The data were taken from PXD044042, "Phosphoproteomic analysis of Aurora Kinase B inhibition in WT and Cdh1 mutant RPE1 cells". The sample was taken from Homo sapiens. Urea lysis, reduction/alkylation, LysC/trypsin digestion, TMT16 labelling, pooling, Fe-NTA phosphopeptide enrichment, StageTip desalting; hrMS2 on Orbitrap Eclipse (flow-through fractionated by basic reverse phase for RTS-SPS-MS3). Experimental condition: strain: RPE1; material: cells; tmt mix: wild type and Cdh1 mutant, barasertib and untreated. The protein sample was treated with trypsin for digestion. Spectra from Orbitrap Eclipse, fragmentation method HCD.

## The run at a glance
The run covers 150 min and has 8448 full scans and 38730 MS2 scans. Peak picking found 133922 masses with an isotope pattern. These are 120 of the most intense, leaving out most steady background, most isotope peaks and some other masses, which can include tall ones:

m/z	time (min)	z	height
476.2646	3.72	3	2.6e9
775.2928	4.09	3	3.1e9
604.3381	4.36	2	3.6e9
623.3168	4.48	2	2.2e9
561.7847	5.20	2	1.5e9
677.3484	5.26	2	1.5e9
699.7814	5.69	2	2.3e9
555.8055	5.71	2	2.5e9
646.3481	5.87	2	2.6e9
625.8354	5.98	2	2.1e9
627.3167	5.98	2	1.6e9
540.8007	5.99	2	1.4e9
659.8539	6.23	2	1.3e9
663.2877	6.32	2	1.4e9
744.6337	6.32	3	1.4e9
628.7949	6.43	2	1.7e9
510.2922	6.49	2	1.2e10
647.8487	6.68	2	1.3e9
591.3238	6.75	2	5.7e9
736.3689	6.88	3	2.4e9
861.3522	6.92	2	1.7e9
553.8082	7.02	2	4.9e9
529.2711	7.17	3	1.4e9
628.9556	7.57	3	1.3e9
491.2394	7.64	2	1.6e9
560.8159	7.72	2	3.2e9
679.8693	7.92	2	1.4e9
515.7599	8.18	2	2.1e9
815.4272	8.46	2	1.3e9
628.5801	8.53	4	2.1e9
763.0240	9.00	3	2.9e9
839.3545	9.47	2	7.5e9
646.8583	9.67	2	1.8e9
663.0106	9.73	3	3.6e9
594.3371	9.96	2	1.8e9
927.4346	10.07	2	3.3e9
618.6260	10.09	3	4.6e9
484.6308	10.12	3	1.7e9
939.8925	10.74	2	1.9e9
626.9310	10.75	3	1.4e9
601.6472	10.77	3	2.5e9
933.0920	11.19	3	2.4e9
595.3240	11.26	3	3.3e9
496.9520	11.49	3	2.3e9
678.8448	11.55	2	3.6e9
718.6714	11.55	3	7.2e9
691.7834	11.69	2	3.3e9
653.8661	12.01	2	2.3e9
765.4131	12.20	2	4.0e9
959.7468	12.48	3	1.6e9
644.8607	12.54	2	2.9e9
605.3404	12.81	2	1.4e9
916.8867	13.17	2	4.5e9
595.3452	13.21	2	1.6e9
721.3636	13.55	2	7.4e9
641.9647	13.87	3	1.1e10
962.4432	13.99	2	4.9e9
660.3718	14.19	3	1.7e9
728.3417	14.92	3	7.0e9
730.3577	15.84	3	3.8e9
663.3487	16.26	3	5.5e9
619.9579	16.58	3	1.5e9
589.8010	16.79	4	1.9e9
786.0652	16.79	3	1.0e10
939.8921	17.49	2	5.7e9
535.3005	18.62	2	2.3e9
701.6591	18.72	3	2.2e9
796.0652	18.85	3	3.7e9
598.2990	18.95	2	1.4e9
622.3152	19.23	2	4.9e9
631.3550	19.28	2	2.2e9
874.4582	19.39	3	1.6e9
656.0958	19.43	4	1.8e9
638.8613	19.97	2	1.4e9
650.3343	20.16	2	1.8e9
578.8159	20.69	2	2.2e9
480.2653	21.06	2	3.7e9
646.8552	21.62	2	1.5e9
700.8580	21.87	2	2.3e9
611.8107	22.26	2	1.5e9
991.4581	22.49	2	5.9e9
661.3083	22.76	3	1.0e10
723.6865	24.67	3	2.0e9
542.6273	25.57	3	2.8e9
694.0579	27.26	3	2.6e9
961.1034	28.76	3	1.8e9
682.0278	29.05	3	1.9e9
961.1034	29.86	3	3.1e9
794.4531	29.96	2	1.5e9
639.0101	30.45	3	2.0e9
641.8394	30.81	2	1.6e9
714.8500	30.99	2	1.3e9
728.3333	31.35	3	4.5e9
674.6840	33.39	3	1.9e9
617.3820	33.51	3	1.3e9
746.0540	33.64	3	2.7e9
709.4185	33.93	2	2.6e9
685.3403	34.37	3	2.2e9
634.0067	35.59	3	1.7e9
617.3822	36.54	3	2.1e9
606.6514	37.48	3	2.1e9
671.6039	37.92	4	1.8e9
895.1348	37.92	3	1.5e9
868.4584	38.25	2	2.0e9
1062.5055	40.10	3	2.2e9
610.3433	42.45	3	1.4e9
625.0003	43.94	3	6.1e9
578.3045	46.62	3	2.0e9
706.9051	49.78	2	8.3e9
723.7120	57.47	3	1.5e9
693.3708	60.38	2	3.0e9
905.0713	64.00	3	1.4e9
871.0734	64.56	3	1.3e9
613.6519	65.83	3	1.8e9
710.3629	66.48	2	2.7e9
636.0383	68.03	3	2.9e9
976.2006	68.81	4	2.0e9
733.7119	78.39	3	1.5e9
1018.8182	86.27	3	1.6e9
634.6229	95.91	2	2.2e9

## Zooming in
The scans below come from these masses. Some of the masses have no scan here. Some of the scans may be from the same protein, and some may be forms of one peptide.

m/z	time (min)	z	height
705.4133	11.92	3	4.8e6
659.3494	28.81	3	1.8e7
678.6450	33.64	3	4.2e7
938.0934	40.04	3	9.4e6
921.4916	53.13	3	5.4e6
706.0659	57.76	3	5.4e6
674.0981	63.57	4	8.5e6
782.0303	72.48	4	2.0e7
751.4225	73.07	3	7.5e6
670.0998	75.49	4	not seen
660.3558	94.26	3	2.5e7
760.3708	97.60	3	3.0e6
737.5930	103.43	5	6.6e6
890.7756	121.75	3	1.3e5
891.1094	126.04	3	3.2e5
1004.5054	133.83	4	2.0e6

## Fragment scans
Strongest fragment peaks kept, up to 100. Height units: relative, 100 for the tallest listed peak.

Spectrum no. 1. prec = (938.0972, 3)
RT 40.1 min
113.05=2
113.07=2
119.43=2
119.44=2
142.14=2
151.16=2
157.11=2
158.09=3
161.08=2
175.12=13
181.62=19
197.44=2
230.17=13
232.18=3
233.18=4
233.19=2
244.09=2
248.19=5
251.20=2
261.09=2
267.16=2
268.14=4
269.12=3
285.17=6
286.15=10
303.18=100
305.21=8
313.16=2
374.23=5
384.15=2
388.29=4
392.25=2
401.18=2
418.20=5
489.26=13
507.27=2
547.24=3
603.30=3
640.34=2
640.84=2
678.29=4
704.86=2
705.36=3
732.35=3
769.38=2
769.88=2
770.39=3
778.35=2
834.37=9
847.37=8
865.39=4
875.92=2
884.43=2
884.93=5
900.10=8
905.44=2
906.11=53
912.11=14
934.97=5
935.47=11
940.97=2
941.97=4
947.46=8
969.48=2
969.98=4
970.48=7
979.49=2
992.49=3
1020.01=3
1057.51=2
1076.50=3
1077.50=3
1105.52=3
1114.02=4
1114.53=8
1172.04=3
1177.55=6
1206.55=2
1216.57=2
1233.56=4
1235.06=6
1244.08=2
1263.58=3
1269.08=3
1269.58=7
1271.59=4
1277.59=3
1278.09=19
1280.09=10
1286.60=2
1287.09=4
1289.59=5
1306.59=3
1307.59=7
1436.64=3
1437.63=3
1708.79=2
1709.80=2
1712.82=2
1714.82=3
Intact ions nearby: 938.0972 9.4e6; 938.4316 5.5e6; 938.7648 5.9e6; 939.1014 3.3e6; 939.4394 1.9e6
Assignment: [+304.2071]-S[+79.9663]DNEDK[+304.2071]EETELGVMEDQR
Estimated confidence: almost certain
Alternatives: none close
From: Oxysterol-binding protein-related protein 10 (OSBPL10, Q9BXB5)
Fragment ions: 157.11 [y1-18], 158.09 [y1-17], 175.12 [y1], 285.17 [y2-18], 286.15 [y2-17], 303.18 [y2], 305.21 [whole tag], 401.18 [y3-17], 418.20 [y3], 489.26 [b2-98], 547.24 [y4], 603.30 [b3-98], 640.34 [b6-98(2+)], 640.84 [b6-98(2+) 13C], 678.29 [y5], 704.86 [b7-98(2+)], 705.36 [b7-98(2+) 13C], 732.35 [b4-98], 769.38 [b8-98(2+)], 769.88 [b8-98(2+) 13C], 770.39 [b8-98(2+) 13C2], 834.37 [y7], 847.37 [b5-98], 884.43 [b10-98(2+)], 905.44 [prec-98(3+)], 940.97 [b11-98(2+)], 947.46 [y8], 969.48 [b12-98(2+)], 969.98 [b12-98(2+) 13C], 970.48 [b12-98(2+) 13C2], 1076.50 [y9], 1077.50 [y9 13C], 1177.55 [y10], 1306.59 [y11]

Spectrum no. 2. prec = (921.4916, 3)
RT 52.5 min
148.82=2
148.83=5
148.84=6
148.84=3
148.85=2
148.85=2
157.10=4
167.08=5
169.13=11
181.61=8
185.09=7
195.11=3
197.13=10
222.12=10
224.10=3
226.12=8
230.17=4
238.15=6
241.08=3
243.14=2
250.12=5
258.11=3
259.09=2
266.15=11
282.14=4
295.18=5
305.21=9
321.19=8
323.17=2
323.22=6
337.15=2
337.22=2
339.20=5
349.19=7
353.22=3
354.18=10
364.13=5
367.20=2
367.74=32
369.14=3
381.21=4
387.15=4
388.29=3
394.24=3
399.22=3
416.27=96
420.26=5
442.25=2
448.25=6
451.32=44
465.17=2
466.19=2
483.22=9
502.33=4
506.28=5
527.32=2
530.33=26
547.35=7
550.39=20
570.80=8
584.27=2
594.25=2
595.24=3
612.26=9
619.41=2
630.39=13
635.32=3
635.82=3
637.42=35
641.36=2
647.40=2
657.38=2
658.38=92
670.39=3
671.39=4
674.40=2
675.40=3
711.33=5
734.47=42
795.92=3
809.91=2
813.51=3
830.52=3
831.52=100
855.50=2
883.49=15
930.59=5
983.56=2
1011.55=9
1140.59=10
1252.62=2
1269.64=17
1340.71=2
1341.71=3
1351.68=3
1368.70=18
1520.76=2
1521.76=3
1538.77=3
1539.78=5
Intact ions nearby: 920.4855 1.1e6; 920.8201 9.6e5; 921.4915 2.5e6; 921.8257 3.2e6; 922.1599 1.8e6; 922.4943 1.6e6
Assignment: [+304.2071]-PQQPQQEEVTS[+79.9663]PVVPPSVK[+304.2071]
Estimated confidence: highly likely
Alternatives: [+304.2071]-PQQPQQEEVT[+79.9663]SPVVPPSVK[+304.2071] (less likely)
The fragments leave the site open.
From: Nuclear receptor-binding protein (NRBP1, Q9UHY1)
Fragment ions for the leading candidate: 157.10 [internal PS-28], 167.08 [internal PS-18], 169.13 [internal PV-28], 185.09 [internal PS], 195.11 [internal PP], 197.13 [internal PV], 226.12 [internal QP], 241.08 [internal EE-18], 258.11 [internal QE], 259.09 [internal EE], 282.14 [internal PPS], 305.21 [whole tag], 354.18 [internal QQP], 364.13 [internal S[+79.9663]PV], 367.74 [y4(2+)], 369.14 [internal QEE-18], 381.21 [internal VPPS], 387.15 [internal QEE], 416.27 [y5(2+)], 451.32 [y1], 465.17 [internal VTS[+79.9663]P], 483.22 [internal PQQE], 502.33 [a2], 530.33 [b2], 550.39 [y2], 612.26 [internal PQQEE], 619.41 [y3-18], 630.39 [a3], 637.42 [y3], 641.36 [b3-17], 658.38 [b3], 711.33 [internal PQQEEV], 734.47 [y4], 813.51 [y5-18], 831.52 [y5], 855.50 [a5], 883.49 [b5], 930.59 [y6], 983.56 [a6], 1011.55 [b6], 1140.59 [b7], 1252.62 [b8-17], 1269.64 [b8], 1340.71 [a9], 1341.71 [a9 13C], 1351.68 [b9-17], 1368.70 [b9], 1538.77 [b11-98], 1539.78 [b11-98 13C]

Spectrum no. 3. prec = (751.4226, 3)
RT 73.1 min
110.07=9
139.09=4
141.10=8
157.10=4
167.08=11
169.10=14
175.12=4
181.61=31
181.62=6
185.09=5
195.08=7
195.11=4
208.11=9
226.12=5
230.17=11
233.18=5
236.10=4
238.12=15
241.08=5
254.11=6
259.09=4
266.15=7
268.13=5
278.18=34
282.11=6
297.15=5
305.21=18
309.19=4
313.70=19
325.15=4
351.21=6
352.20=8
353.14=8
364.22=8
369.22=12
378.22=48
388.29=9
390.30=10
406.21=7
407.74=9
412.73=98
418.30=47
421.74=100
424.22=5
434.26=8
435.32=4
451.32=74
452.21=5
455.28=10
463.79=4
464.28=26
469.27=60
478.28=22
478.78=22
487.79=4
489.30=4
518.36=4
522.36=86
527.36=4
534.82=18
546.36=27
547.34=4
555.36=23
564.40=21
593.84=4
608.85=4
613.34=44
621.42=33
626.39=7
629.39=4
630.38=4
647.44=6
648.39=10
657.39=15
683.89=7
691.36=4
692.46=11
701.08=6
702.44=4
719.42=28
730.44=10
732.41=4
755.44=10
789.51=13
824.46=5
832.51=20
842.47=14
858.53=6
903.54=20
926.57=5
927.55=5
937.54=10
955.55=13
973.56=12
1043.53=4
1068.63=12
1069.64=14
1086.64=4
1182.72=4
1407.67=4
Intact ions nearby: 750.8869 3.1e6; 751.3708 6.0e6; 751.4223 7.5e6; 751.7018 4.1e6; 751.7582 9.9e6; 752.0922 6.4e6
Assignment: [+304.2071]-IHAESLLLDS[+79.9663]PAVAK[+304.2071]
Estimated confidence: almost certain
Alternatives: none close
From: Oxysterol-binding protein-related protein 3 (OSBPL3, Q9H4L5)
Fragment ions: 110.07 [H immonium], 141.10 [internal PA-28], 169.10 [internal PA], 278.18 [b2(2+)], 305.21 [whole tag], 313.70 [b3(2+)], 378.22 [b4(2+)], 390.30 [a1], 412.73 [b5-18(2+)], 418.30 [b1], 421.74 [b5(2+)], 451.32 [y1], 469.27 [b6-18(2+)], 478.28 [b6(2+)], 478.78 [b6(2+) 13C], 522.36 [y2], 527.36 [a2], 534.82 [b7(2+)], 555.36 [b2], 621.42 [y3], 626.39 [b3], 692.46 [y4], 755.44 [b4], 789.51 [y5], 824.46 [b5-18], 842.47 [b5], 858.53 [y6-98], 927.55 [a6], 937.54 [b6-18], 955.55 [b6], 973.56 [y7-98], 1068.63 [b7], 1069.64 [b7 13C], 1086.64 [y8-98]

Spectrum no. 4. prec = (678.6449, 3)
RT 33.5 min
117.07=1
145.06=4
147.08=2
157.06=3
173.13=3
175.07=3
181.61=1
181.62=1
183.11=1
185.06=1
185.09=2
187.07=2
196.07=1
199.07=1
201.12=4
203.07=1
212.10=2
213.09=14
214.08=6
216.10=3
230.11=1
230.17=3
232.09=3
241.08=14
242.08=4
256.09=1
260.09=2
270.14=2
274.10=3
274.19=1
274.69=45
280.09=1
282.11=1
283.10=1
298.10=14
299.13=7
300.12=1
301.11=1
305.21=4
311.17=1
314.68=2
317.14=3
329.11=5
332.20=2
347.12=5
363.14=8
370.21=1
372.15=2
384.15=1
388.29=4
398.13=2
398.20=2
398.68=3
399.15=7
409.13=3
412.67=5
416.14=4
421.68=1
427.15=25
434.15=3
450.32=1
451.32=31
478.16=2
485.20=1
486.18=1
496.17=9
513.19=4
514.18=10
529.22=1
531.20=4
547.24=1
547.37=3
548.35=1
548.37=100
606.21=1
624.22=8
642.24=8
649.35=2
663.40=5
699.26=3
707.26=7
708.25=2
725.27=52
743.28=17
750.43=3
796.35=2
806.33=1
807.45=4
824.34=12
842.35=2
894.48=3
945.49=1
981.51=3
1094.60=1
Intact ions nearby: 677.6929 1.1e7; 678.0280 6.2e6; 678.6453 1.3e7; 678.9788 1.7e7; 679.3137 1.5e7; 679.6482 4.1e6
Assignment: [+42.0106]-S[+79.9663]EGESQTVLSSGSDPK[+304.2071]
Estimated confidence: almost certain
Alternatives: none close
From: Nuclear receptor-binding protein (NRBP1, Q9UHY1)
Fragment ions: 117.07 [internal SG-28], 145.06 [internal SG], 147.08 [internal SS-28], 157.06 [internal SS-18], 173.13 [internal TV-28], 175.07 [internal SS], 183.11 [internal TV-18], 185.06 [internal SD-18], 185.09 [internal DP-28], 187.07 [internal EG], 201.12 [internal TV], 203.07 [internal SD], 212.10 [internal QT-18], 213.09 [internal DP], 214.08 [internal SSG-18], 216.10 [internal SQ], 230.11 [internal QT], 232.09 [internal SSG], 241.08 [b2-98], 242.08 [internal GSD-18], 256.09 [internal GES-18], 260.09 [internal GSD], 274.10 [internal GES], 274.69 [y2(2+)], 282.11 [internal SDP-18], 298.10 [b3-98], 299.13 [internal SQT-18], 300.12 [internal SDP], 305.21 [whole tag], 317.14 [internal SQT], 332.20 [y3(2+)], 347.12 [internal SGSD], 427.15 [b4-98], 451.32 [y1], 514.18 [b5-98], 548.37 [y2], 642.24 [b6-98], 663.40 [y3], 743.28 [b7-98], 750.43 [y4], 807.45 [y5], 842.35 [b8-98], 894.48 [y6], 981.51 [y7], 1094.60 [y8]

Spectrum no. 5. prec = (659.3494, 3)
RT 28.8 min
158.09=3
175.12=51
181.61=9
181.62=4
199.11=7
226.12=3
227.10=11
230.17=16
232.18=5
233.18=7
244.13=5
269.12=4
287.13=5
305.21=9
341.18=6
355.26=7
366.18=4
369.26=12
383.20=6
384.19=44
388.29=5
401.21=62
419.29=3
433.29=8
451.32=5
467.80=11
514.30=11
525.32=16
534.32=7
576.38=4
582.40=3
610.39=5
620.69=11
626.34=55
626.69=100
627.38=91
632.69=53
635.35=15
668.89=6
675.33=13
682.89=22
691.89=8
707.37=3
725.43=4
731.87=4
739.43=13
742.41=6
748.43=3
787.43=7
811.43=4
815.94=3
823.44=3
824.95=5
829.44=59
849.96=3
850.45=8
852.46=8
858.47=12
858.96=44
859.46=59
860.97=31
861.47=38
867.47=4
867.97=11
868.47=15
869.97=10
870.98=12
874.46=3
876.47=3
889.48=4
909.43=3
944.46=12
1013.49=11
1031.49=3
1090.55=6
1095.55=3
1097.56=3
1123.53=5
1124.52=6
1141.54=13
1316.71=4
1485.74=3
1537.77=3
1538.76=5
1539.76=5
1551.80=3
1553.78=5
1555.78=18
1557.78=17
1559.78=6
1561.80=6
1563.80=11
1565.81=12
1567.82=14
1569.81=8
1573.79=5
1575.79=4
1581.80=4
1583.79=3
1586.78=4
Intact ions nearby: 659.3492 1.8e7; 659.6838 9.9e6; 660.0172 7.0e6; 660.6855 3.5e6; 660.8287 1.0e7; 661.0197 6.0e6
Assignment: [+304.2071]-K[+304.2071]QS[+79.9663]DSDLIPER
Estimated confidence: almost certain
Alternatives: none close
From: TBC1 domain family member 14 (TBC1D14, Q9P2M4)
Fragment ions: 158.09 [y1-17], 175.12 [y1], 199.11 [internal PE-28], 227.10 [internal PE], 287.13 [y2-17], 305.21 [whole tag], 369.26 [b1(2+)], 383.20 [y3-18], 384.19 [y3-17], 401.21 [y3], 433.29 [b2(2+)], 467.80 [b3-98(2+)], 514.30 [y4], 525.32 [b4-98(2+)], 626.34 [b6-98(2+)], 626.69 [prec-98(3+)], 627.38 [y5], 675.33 [b6(2+)], 682.89 [b7-98(2+)], 731.87 [b7(2+)], 739.43 [b8-98(2+)], 742.41 [y6], 811.43 [y7-18], 829.44 [y7], 944.46 [y8], 1013.49 [y9-98], 1141.54 [y10-98]

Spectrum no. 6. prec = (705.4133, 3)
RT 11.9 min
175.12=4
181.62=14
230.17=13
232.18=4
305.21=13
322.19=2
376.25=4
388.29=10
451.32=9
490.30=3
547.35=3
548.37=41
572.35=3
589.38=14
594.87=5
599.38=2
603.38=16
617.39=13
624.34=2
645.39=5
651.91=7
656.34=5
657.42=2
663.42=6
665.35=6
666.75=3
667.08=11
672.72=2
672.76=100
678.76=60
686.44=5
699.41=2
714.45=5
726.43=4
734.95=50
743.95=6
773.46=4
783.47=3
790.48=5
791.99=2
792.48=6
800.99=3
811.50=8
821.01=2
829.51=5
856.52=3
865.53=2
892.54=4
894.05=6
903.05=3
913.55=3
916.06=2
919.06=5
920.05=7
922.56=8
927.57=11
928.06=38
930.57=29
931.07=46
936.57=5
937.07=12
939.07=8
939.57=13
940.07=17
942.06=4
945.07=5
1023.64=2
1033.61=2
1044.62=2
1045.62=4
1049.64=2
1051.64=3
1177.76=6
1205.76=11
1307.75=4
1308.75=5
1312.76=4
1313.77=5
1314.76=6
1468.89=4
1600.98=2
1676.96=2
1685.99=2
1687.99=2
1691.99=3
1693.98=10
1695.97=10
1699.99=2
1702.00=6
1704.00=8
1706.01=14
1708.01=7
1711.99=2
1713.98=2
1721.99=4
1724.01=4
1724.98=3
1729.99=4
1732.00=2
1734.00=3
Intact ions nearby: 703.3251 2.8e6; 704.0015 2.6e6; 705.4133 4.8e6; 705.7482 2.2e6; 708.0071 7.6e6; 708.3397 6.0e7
Assignment: [+304.2071]-AGRPSK[+304.2071]PPS[+79.9663]PK[+304.2071]
Estimated confidence: almost certain
Alternatives: none close
From: TBC1 domain family member 14 (TBC1D14, Q9P2M4)
Fragment ions: 305.21 [whole tag], 376.25 [b1], 451.32 [y1], 548.37 [y2], 572.35 [b3-17], 589.38 [b3], 594.87 [b6-17(2+)], 603.38 [b6(2+)], 617.39 [y3-98], 651.91 [b7(2+)], 672.76 [prec-98(3+)], 699.41 [prec-18(3+)], 714.45 [y4-98], 734.95 [b9-98(2+)], 773.46 [b5], 783.47 [b10-98(2+)], 811.50 [y5-98], 821.01 [y10-98(2+)], 1177.76 [a6], 1205.76 [b6], 1468.89 [b9-98]

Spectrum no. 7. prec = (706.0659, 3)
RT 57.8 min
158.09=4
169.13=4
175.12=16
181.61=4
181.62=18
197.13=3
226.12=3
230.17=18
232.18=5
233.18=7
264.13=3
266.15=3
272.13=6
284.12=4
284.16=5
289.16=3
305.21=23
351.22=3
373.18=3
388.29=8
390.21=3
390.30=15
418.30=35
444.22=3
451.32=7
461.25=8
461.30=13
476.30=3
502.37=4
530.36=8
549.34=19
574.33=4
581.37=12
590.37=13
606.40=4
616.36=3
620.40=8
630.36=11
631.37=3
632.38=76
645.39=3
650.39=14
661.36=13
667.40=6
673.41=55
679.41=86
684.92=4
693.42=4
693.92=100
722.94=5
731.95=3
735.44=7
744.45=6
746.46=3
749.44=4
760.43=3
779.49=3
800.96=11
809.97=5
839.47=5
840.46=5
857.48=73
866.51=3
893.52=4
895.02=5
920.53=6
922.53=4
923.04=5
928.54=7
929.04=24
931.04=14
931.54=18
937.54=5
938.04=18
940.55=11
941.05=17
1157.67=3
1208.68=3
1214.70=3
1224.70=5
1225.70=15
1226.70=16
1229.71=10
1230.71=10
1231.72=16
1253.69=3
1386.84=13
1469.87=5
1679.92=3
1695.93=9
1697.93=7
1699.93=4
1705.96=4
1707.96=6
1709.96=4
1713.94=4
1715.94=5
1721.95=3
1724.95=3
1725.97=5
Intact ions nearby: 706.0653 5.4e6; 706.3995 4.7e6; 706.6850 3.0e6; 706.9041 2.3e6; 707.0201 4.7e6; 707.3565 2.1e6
Assignment: [+304.2071]-LMT[+79.9663]PK[+304.2071]PVSIATNR
Estimated confidence: almost certain
Alternatives: none close
From: Nuclear pore complex protein Nup153 (NUP153, P49790)
Fragment ions: 158.09 [y1-17], 169.13 [internal PV-28], 175.12 [y1], 197.13 [internal PV], 266.15 [internal PVS-18], 272.13 [y2-17], 284.16 [internal PVS], 289.16 [y2], 305.21 [whole tag], 373.18 [y3-17], 390.21 [y3], 390.30 [a1], 418.30 [b1], 444.22 [y4-17], 461.25 [y4], 502.37 [internal PK[+304.2071]-28], 530.36 [internal PK[+304.2071]], 549.34 [b2], 574.33 [y5], 581.37 [b5-98(2+)], 630.36 [b5(2+)], 632.38 [b3-98], 645.39 [y9(2+)], 661.36 [y6], 673.41 [prec-98(3+)], 684.92 [y10-18(2+)], 693.92 [y10(2+)], 722.94 [b8-98(2+)], 735.44 [y11-98(2+)], 760.43 [y7], 779.49 [b9-98(2+)], 800.96 [y12-98(2+)], 839.47 [y8-18], 840.46 [y8-17], 857.48 [y8], 1386.84 [y10], 1469.87 [y11-98], 1709.96 [b10-17]

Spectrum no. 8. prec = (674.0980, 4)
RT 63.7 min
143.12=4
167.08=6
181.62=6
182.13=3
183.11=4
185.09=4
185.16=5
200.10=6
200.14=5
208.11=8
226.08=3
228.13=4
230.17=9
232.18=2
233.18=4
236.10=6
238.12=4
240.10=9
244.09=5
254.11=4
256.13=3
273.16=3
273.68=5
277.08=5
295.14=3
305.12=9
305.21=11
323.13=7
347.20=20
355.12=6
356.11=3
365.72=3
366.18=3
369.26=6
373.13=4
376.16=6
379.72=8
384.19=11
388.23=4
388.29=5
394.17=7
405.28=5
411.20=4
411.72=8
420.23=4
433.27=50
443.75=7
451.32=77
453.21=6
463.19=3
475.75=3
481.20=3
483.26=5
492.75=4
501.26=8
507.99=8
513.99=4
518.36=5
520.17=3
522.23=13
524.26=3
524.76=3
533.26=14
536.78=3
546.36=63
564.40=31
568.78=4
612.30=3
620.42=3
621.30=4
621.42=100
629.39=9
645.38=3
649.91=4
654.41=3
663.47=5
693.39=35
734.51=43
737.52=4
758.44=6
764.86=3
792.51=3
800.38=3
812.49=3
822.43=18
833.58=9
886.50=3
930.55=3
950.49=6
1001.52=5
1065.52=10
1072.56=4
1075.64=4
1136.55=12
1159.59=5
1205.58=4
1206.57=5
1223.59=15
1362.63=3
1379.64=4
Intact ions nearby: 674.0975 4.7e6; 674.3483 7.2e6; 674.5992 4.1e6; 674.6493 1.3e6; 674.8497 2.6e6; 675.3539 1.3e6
Assignment: [+304.2071]-QLM[+15.9949]EQDASSS[+79.9663]PSAQVIGLK[+304.2071]
Estimated confidence: highly likely
Alternatives: [+304.2071]-QLM[+15.9949]EQDASSSPS[+79.9663]AQVIGLK[+304.2071] (less likely); [+304.2071]-QLM[+15.9949]EQDASS[+79.9663]SPSAQVIGLK[+304.2071] (less likely)
The fragments leave the site open.
From: Oxysterol-binding protein-related protein 3 (OSBPL3, Q9H4L5)
Fragment ions for the leading candidate: 167.08 [internal PS-18], 185.09 [internal PS], 200.10 [internal AQ], 200.14 [internal QV-28], 228.13 [internal QV], 238.12 [internal PSA-18], 244.09 [internal QD], 256.13 [internal PSA], 277.08 [internal M[+15.9949]E], 305.21 [whole tag], 355.12 [internal EQD-18], 373.13 [internal EQD], 384.19 [internal PSAQ], 405.28 [a1], 433.27 [b1], 451.32 [y1], 483.26 [internal PSAQV], 518.36 [a2], 520.17 [internal M[+15.9949]EQD], 546.36 [b2], 564.40 [y2], 621.42 [y3], 629.39 [b3-64], 693.39 [b3], 734.51 [y4], 758.44 [b4-64], 822.43 [b4], 833.58 [y5], 886.50 [b5-64], 950.49 [b5], 1001.52 [b6-64], 1065.52 [b6], 1072.56 [b7-64], 1136.55 [b7], 1159.59 [b8-64], 1205.58 [b8-18], 1206.57 [b8-17], 1223.59 [b8], 1379.64 [b10-98]

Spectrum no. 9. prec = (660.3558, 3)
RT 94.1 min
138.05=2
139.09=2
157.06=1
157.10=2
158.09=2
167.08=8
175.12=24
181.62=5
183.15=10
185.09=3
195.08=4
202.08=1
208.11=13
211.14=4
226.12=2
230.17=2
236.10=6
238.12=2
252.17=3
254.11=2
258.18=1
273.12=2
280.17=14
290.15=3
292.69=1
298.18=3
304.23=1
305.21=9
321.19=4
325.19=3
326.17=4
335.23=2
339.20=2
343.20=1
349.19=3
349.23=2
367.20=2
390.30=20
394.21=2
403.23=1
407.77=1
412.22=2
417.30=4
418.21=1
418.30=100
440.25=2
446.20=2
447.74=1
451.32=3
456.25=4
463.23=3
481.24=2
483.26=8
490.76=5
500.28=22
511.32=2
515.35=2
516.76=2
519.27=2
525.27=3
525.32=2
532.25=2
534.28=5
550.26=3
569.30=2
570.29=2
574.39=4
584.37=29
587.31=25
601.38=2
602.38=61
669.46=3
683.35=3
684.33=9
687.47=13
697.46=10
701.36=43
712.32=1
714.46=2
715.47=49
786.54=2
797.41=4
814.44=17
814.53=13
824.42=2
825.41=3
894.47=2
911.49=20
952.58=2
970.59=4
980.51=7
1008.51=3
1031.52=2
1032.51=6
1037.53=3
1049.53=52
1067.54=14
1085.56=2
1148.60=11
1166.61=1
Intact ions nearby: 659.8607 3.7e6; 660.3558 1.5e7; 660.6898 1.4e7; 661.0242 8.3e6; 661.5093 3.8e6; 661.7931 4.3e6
Assignment: [+304.2071]-IPSIVSS[+79.9663]PLNSPLDR
Estimated confidence: almost certain
Alternatives: none close
From: Nuclear pore complex protein Nup153 (NUP153, P49790)
Fragment ions: 157.10 [internal PS-28], 158.09 [y1-17], 167.08 [internal PS-18], 175.12 [y1], 183.15 [internal PL-28], 185.09 [internal PS], 202.08 [internal NS], 211.14 [internal PL], 273.12 [y2-17], 280.17 [internal PSI-18], 290.15 [y2], 298.18 [internal PSI], 305.21 [whole tag], 325.19 [internal PLN], 326.17 [internal PLD], 390.30 [a1], 403.23 [y3], 412.22 [internal PLNS], 418.30 [b1], 447.74 [y8-17(2+)], 456.25 [y8(2+)], 483.26 [y4-17], 490.76 [y9-98(2+)], 500.28 [y4], 515.35 [b2], 534.28 [y10-98(2+)], 569.30 [y5-18], 570.29 [y5-17], 574.39 [a3], 584.37 [b3-18], 587.31 [y5], 602.38 [b3], 683.35 [y6-18], 684.33 [y6-17], 687.47 [a4], 697.46 [b4-18], 701.36 [y6], 715.47 [b4], 786.54 [a5], 797.41 [y7-17], 814.44 [y7], 814.53 [b5], 894.47 [y8-17], 911.49 [y8], 970.59 [b7-98], 980.51 [y9-98], 1067.54 [y10-98], 1166.61 [y11-98]

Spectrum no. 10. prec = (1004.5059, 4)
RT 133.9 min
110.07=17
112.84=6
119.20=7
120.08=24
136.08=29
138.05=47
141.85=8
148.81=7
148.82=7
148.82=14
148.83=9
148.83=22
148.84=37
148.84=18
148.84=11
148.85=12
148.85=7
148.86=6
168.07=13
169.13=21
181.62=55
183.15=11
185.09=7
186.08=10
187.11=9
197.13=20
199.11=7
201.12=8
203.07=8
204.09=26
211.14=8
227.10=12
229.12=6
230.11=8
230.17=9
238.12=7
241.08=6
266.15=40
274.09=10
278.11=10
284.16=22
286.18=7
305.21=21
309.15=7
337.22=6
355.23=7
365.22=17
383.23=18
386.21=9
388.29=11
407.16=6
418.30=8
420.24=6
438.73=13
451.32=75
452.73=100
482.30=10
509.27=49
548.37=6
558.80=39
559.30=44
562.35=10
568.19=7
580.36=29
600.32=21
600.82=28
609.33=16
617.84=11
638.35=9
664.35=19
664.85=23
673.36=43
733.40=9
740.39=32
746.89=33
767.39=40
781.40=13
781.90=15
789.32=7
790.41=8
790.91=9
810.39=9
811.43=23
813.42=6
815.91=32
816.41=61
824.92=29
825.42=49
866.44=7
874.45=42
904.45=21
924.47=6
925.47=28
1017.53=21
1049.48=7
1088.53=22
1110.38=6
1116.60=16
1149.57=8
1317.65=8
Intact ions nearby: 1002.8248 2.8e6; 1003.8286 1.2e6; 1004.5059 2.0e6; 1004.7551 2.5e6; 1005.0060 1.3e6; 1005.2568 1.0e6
Assignment: [+304.2071]-DAFEHIVTQFSSVPVSVVSDSYDIYNAC[+57.0215]EK[+304.2071]
Estimated confidence: almost certain
Alternatives: none close
From: Nicotinamide phosphoribosyltransferase (NAMPT, P43490)
Fragment ions: 110.07 [H immonium], 120.08 [F immonium], 136.08 [Y immonium], 169.13 [internal VP-28], 187.11 [internal SV], 197.13 [internal VP], 201.12 [internal VT], 203.07 [internal SD], 229.12 [internal DI], 230.11 [internal TQ], 266.15 [internal SVP-18], 278.11 [internal YN], 284.16 [internal SVP], 286.18 [internal VSV], 305.21 [whole tag], 383.23 [internal SVPV], 420.24 [b1], 451.32 [y1], 452.73 [b5(2+)], 482.30 [internal PVSVV], 509.27 [b6(2+)], 558.80 [b7(2+)], 559.30 [b7(2+) 13C], 562.35 [y2-18], 580.36 [y2], 600.32 [b8-18(2+)], 600.82 [b8-18(2+) 13C], 609.33 [b8(2+)], 638.35 [b3], 664.35 [b9-18(2+)], 664.85 [b9-18(2+) 13C], 673.36 [b9(2+)], 740.39 [y3], 746.89 [b10(2+)], 767.39 [b4], 781.40 [b11-18(2+)], 781.90 [b11-18(2+) 13C], 790.41 [b11(2+)], 790.91 [b11(2+) 13C], 811.43 [y4], 824.92 [b12-18(2+)], 825.42 [b12-18(2+) 13C], 874.45 [b13-18(2+)], 904.45 [b5], 925.47 [y5], 1017.53 [b6], 1088.53 [y6], 1116.60 [b7]

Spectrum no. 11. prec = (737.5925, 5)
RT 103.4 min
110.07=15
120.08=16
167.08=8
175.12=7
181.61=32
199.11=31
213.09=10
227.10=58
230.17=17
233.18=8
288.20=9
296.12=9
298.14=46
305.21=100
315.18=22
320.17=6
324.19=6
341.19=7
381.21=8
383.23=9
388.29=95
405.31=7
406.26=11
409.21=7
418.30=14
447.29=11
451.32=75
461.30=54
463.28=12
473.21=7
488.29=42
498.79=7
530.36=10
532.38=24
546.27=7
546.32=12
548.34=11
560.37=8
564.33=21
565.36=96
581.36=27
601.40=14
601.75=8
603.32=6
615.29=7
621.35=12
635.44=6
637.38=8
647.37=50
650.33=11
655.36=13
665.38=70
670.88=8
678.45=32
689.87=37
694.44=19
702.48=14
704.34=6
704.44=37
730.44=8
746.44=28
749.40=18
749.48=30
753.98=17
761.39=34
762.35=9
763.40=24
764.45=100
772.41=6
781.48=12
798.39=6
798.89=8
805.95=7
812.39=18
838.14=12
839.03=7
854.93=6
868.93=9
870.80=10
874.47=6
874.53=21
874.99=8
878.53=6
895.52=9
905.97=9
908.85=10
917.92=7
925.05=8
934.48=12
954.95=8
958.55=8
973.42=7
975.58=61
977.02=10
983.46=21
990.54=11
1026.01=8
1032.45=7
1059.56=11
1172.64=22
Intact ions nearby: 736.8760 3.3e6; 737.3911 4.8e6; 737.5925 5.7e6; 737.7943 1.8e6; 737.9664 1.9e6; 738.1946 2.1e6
Assignment: [+304.2071]-TGTTVPES[+79.9663]IHS[+79.9663]FIGDGLVK[+304.2071]PEALNK[+304.2071] via the M+1 peak
Estimated confidence: almost certain
Alternatives: none close
From: Serine/threonine-protein kinase mTOR (MTOR, P42345)
Fragment ions: 110.07 [H immonium], 120.08 [F immonium], 199.11 [internal PE-28], 227.10 [internal PE], 298.14 [internal PEA], 305.21 [whole tag], 406.26 [b1], 451.32 [y1], 463.28 [b2], 488.29 [y6(2+)], 530.36 [internal K[+304.2071]P], 532.38 [internal VK[+304.2071]], 546.32 [b3-18], 548.34 [y2-17], 564.33 [b3], 565.36 [y2], 637.38 [a4], 647.37 [b4-18], 655.36 [b10-98(2+)], 665.38 [b4], 678.45 [y3], 702.48 [internal GLVK[+304.2071]], 704.34 [b10(2+)], 704.44 [y7(2+)], 730.44 [internal K[+304.2071]PEA], 746.44 [b5-18], 749.48 [y4], 753.98 [y8(2+)], 764.45 [b5], 812.39 [b12-98(2+)], 839.03 [y10(2+)], 868.93 [b13-98(2+)], 878.53 [y5], 917.92 [b13(2+)], 925.05 [y12(2+)], 954.95 [b15-98(2+)], 958.55 [y6-17], 975.58 [y6], 983.46 [b16-98(2+)], 990.54 [b7], 1032.45 [b16(2+)], 1059.56 [b8-98], 1172.64 [b9-98]

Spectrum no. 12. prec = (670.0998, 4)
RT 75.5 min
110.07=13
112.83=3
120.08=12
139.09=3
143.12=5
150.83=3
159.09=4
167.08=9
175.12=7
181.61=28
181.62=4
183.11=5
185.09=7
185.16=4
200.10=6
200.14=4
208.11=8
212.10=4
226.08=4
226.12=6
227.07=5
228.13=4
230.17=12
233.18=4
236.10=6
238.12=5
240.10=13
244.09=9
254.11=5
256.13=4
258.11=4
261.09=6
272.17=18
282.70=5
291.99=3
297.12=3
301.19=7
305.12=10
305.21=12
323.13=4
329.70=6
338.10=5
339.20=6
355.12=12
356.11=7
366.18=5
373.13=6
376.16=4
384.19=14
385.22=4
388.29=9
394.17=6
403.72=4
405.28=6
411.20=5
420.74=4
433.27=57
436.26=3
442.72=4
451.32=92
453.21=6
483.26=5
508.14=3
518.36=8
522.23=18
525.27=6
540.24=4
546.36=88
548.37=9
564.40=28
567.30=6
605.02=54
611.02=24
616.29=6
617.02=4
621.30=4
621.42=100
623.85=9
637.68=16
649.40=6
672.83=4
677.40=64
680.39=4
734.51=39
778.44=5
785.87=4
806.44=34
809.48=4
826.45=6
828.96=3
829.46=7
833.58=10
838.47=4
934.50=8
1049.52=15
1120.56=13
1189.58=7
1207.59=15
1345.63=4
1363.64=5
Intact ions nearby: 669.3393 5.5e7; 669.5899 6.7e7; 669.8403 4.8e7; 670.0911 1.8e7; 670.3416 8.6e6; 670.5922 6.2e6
Relative to scan 8, this peptide measures about 15.99 Da lighter. Shared peaks include scan 8's b1, b2, y1, y2, y3, y4 and y5. Shifted by that mass: that scan's b3 to 677.40, b4 to 806.44, b5 to 934.50, b6 to 1049.52, b7 to 1120.56.
Assignment: [+304.2071]-QLMEQDASSS[+79.9663]PSAQVIGLK[+304.2071]
Estimated confidence: more likely than not
Alternatives: [+304.2071]-QLMEQDASS[+79.9663]SPSAQVIGLK[+304.2071] (less likely); [+304.2071]-QLMEQDASSSPS[+79.9663]AQVIGLK[+304.2071] (less likely)
The fragments leave the site open.
From: Oxysterol-binding protein-related protein 3 (OSBPL3, Q9H4L5)
Fragment ions for the leading candidate: 167.08 [internal PS-18], 185.09 [internal PS], 200.10 [internal AQ], 200.14 [internal QV-28], 228.13 [internal QV], 238.12 [internal PSA-18], 240.10 [internal EQ-18], 244.09 [internal QD], 256.13 [internal PSA], 258.11 [internal EQ], 261.09 [internal ME], 282.70 [y2(2+)], 305.21 [whole tag], 355.12 [internal EQD-18], 373.13 [internal EQD], 384.19 [internal PSAQ], 405.28 [a1], 433.27 [b1], 451.32 [y1], 483.26 [internal PSAQV], 518.36 [a2], 546.36 [b2], 564.40 [y2], 621.42 [y3], 649.40 [a3], 677.40 [b3], 734.51 [y4], 778.44 [a4], 806.44 [b4], 833.58 [y5], 934.50 [b5], 1049.52 [b6], 1120.56 [b7], 1189.58 [b8-18], 1207.59 [b8], 1363.64 [b10-98]

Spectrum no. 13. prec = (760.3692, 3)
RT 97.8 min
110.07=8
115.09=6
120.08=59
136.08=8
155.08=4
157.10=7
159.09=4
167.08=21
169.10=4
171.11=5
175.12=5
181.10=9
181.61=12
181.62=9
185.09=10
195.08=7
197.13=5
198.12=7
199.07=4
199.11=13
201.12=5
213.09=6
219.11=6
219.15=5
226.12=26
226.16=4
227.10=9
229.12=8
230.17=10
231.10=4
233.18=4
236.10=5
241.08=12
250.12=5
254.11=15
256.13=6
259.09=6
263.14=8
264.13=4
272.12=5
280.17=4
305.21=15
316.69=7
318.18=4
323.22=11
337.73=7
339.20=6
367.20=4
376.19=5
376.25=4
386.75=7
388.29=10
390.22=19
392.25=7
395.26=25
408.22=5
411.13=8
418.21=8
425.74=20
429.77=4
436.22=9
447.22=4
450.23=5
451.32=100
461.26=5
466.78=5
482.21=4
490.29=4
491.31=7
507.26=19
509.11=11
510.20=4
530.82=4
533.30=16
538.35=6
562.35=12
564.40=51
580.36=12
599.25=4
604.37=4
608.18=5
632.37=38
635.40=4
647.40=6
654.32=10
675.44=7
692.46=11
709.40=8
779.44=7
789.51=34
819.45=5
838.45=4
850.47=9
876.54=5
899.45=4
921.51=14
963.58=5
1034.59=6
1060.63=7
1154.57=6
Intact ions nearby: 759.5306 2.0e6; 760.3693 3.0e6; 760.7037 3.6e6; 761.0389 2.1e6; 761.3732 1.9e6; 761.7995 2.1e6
Assignment: no reliable match

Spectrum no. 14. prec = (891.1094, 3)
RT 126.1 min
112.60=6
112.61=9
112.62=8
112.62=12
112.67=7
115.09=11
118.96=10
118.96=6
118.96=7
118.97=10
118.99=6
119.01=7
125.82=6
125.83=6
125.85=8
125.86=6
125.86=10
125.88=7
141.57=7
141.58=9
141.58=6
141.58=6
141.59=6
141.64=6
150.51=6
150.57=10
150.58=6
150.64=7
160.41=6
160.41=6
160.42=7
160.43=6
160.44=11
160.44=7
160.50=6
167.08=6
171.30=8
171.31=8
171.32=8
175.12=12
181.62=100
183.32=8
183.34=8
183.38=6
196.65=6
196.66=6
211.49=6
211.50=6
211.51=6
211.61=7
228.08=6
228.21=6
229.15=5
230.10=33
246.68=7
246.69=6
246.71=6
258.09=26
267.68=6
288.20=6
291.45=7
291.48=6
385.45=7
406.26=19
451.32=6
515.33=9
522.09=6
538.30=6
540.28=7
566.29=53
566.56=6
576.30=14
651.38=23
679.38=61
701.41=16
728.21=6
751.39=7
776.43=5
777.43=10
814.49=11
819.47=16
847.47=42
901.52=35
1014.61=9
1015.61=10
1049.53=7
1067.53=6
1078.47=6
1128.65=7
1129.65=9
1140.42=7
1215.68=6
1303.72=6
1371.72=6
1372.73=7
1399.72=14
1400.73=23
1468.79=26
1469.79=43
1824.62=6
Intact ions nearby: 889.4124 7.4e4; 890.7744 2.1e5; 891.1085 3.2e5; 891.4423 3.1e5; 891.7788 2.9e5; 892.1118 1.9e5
Assignment: [+304.2071]-TC[+57.0215]LPAPC[+57.0215]PSS[+79.9663]SNISLWNILR via the M+1 peak
Estimated confidence: about even
Alternatives: [+304.2071]-TC[+57.0215]LPAPC[+57.0215]PS[+79.9663]SSNISLWNILR via the M+1 peak (about even); [+304.2071]-TC[+57.0215]LPAPC[+57.0215]PSSS[+79.9663]NISLWNILR via the M+1 peak (less likely)
The fragments leave the site open.
From: Oxysterol-binding protein-related protein 3 (OSBPL3, Q9H4L5)
Fragment ions for the leading candidate: 175.12 [y1], 288.20 [y2], 406.26 [b1], 515.33 [y4], 538.30 [a2], 566.29 [b2], 651.38 [a3], 679.38 [b3], 701.41 [y5], 776.43 [b4], 777.43 [b4 13C], 814.49 [y6], 819.47 [a5], 847.47 [b5], 901.52 [y7], 1014.61 [y8], 1015.61 [y8 13C], 1128.65 [y9], 1129.65 [y9 13C], 1215.68 [y10], 1468.79 [y13-98], 1469.79 [y13-98 13C]

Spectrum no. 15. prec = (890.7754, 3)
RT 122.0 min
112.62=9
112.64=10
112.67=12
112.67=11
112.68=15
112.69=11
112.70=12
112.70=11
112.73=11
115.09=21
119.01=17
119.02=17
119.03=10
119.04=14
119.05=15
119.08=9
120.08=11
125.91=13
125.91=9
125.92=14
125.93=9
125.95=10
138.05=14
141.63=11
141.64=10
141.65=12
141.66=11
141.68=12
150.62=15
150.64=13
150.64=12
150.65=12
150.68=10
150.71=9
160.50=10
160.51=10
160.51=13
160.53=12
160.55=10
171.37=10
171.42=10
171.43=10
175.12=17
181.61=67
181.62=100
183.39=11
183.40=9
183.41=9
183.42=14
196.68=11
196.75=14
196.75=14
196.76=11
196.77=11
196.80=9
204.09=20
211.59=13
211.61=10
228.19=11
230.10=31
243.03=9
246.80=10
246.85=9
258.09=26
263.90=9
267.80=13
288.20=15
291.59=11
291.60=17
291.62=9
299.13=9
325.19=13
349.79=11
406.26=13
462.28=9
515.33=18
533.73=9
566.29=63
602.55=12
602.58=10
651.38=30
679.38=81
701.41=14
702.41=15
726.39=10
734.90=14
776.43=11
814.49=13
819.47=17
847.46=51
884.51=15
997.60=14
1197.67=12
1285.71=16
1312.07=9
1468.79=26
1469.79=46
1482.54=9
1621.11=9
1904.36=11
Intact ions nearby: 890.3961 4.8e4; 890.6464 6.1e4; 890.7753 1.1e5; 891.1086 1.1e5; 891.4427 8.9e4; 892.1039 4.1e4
Assignment: [+304.2071]-TC[+57.0215]LPAPC[+57.0215]PSSSNIS[+79.9663]LWNILR
Estimated confidence: more likely than not
Alternatives: [+304.2071]-TC[+57.0215]LPAPC[+57.0215]PSSS[+79.9663]NISLWNILR (less likely); [+304.2071]-TC[+57.0215]LPAPC[+57.0215]PSS[+79.9663]SNISLWNILR (less likely)
The fragments leave the site open.
From: Oxysterol-binding protein-related protein 3 (OSBPL3, Q9H4L5)
Fragment ions for the leading candidate: 175.12 [y1], 288.20 [y2], 406.26 [b1], 515.33 [y4], 566.29 [b2], 651.38 [a3], 679.38 [b3], 701.41 [y5], 734.90 [y13-98(2+)], 776.43 [b4], 814.49 [y6], 819.47 [a5], 847.46 [b5], 1197.67 [y10-98], 1468.79 [y13-98]

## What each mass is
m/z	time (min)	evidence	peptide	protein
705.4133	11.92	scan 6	[+304.2071]-AGRPSK[+304.2071]PPS[+79.9663]PK[+304.2071]	TBC1D14
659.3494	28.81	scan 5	[+304.2071]-K[+304.2071]QS[+79.9663]DSDLIPER	TBC1D14
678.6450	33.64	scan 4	[+42.0106]-S[+79.9663]EGESQTVLSSGSDPK[+304.2071]	NRBP1
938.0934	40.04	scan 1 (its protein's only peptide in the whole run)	[+304.2071]-S[+79.9663]DNEDK[+304.2071]EETELGVMEDQR	OSBPL10 (rests on one peptide)
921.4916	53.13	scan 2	[+304.2071]-PQQPQQEEVTS[+79.9663]PVVPPSVK[+304.2071] (site uncertain)	NRBP1
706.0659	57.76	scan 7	[+304.2071]-LMT[+79.9663]PK[+304.2071]PVSIATNR	NUP153
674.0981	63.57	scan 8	[+304.2071]-QLM[+15.9949]EQDASSS[+79.9663]PSAQVIGLK[+304.2071] (site uncertain)	OSBPL3
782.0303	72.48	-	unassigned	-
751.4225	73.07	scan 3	[+304.2071]-IHAESLLLDS[+79.9663]PAVAK[+304.2071]	OSBPL3
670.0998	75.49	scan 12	[+304.2071]-QLMEQDASSS[+79.9663]PSAQVIGLK[+304.2071] (site uncertain)	OSBPL3
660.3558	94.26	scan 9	[+304.2071]-IPSIVSS[+79.9663]PLNSPLDR	NUP153
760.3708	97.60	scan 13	unassigned	-
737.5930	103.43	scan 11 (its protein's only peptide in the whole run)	[+304.2071]-TGTTVPES[+79.9663]IHS[+79.9663]FIGDGLVK[+304.2071]PEALNK[+304.2071] via the M+1 peak	MTOR (rests on one peptide)
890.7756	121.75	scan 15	[+304.2071]-TC[+57.0215]LPAPC[+57.0215]PSSSNIS[+79.9663]LWNILR (site uncertain)	OSBPL3
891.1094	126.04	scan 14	[+304.2071]-TC[+57.0215]LPAPC[+57.0215]PSS[+79.9663]SNISLWNILR via the M+1 peak (site uncertain)	OSBPL3
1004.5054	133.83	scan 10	[+304.2071]-DAFEHIVTQFSSVPVSVVSDSYDIYNAC[+57.0215]EK[+304.2071]	NAMPT

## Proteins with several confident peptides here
- Scans 2 and 4: 2 peptides of Nuclear receptor-binding protein (NRBP1, Q9UHY1). These scans cover residues 2-17 and 412-430 of its 535 residues.
- Scans 3, 8, 12, 14 and 15: 3 peptides of Oxysterol-binding protein-related protein 3 (OSBPL3, Q9H4L5). These scans cover residues 363-381, 401-415 and 514-533 of its 887 residues.
- Scans 5 and 6: 2 peptides of TBC1 domain family member 14 (TBC1D14, Q9P2M4). These scans cover residues 89-99 and 287-297 of its 693 residues.
- Scans 7 and 9: 2 peptides of Nuclear pore complex protein Nup153 (NUP153, P49790). These scans cover residues 328-342 and 367-379 of its 1475 residues.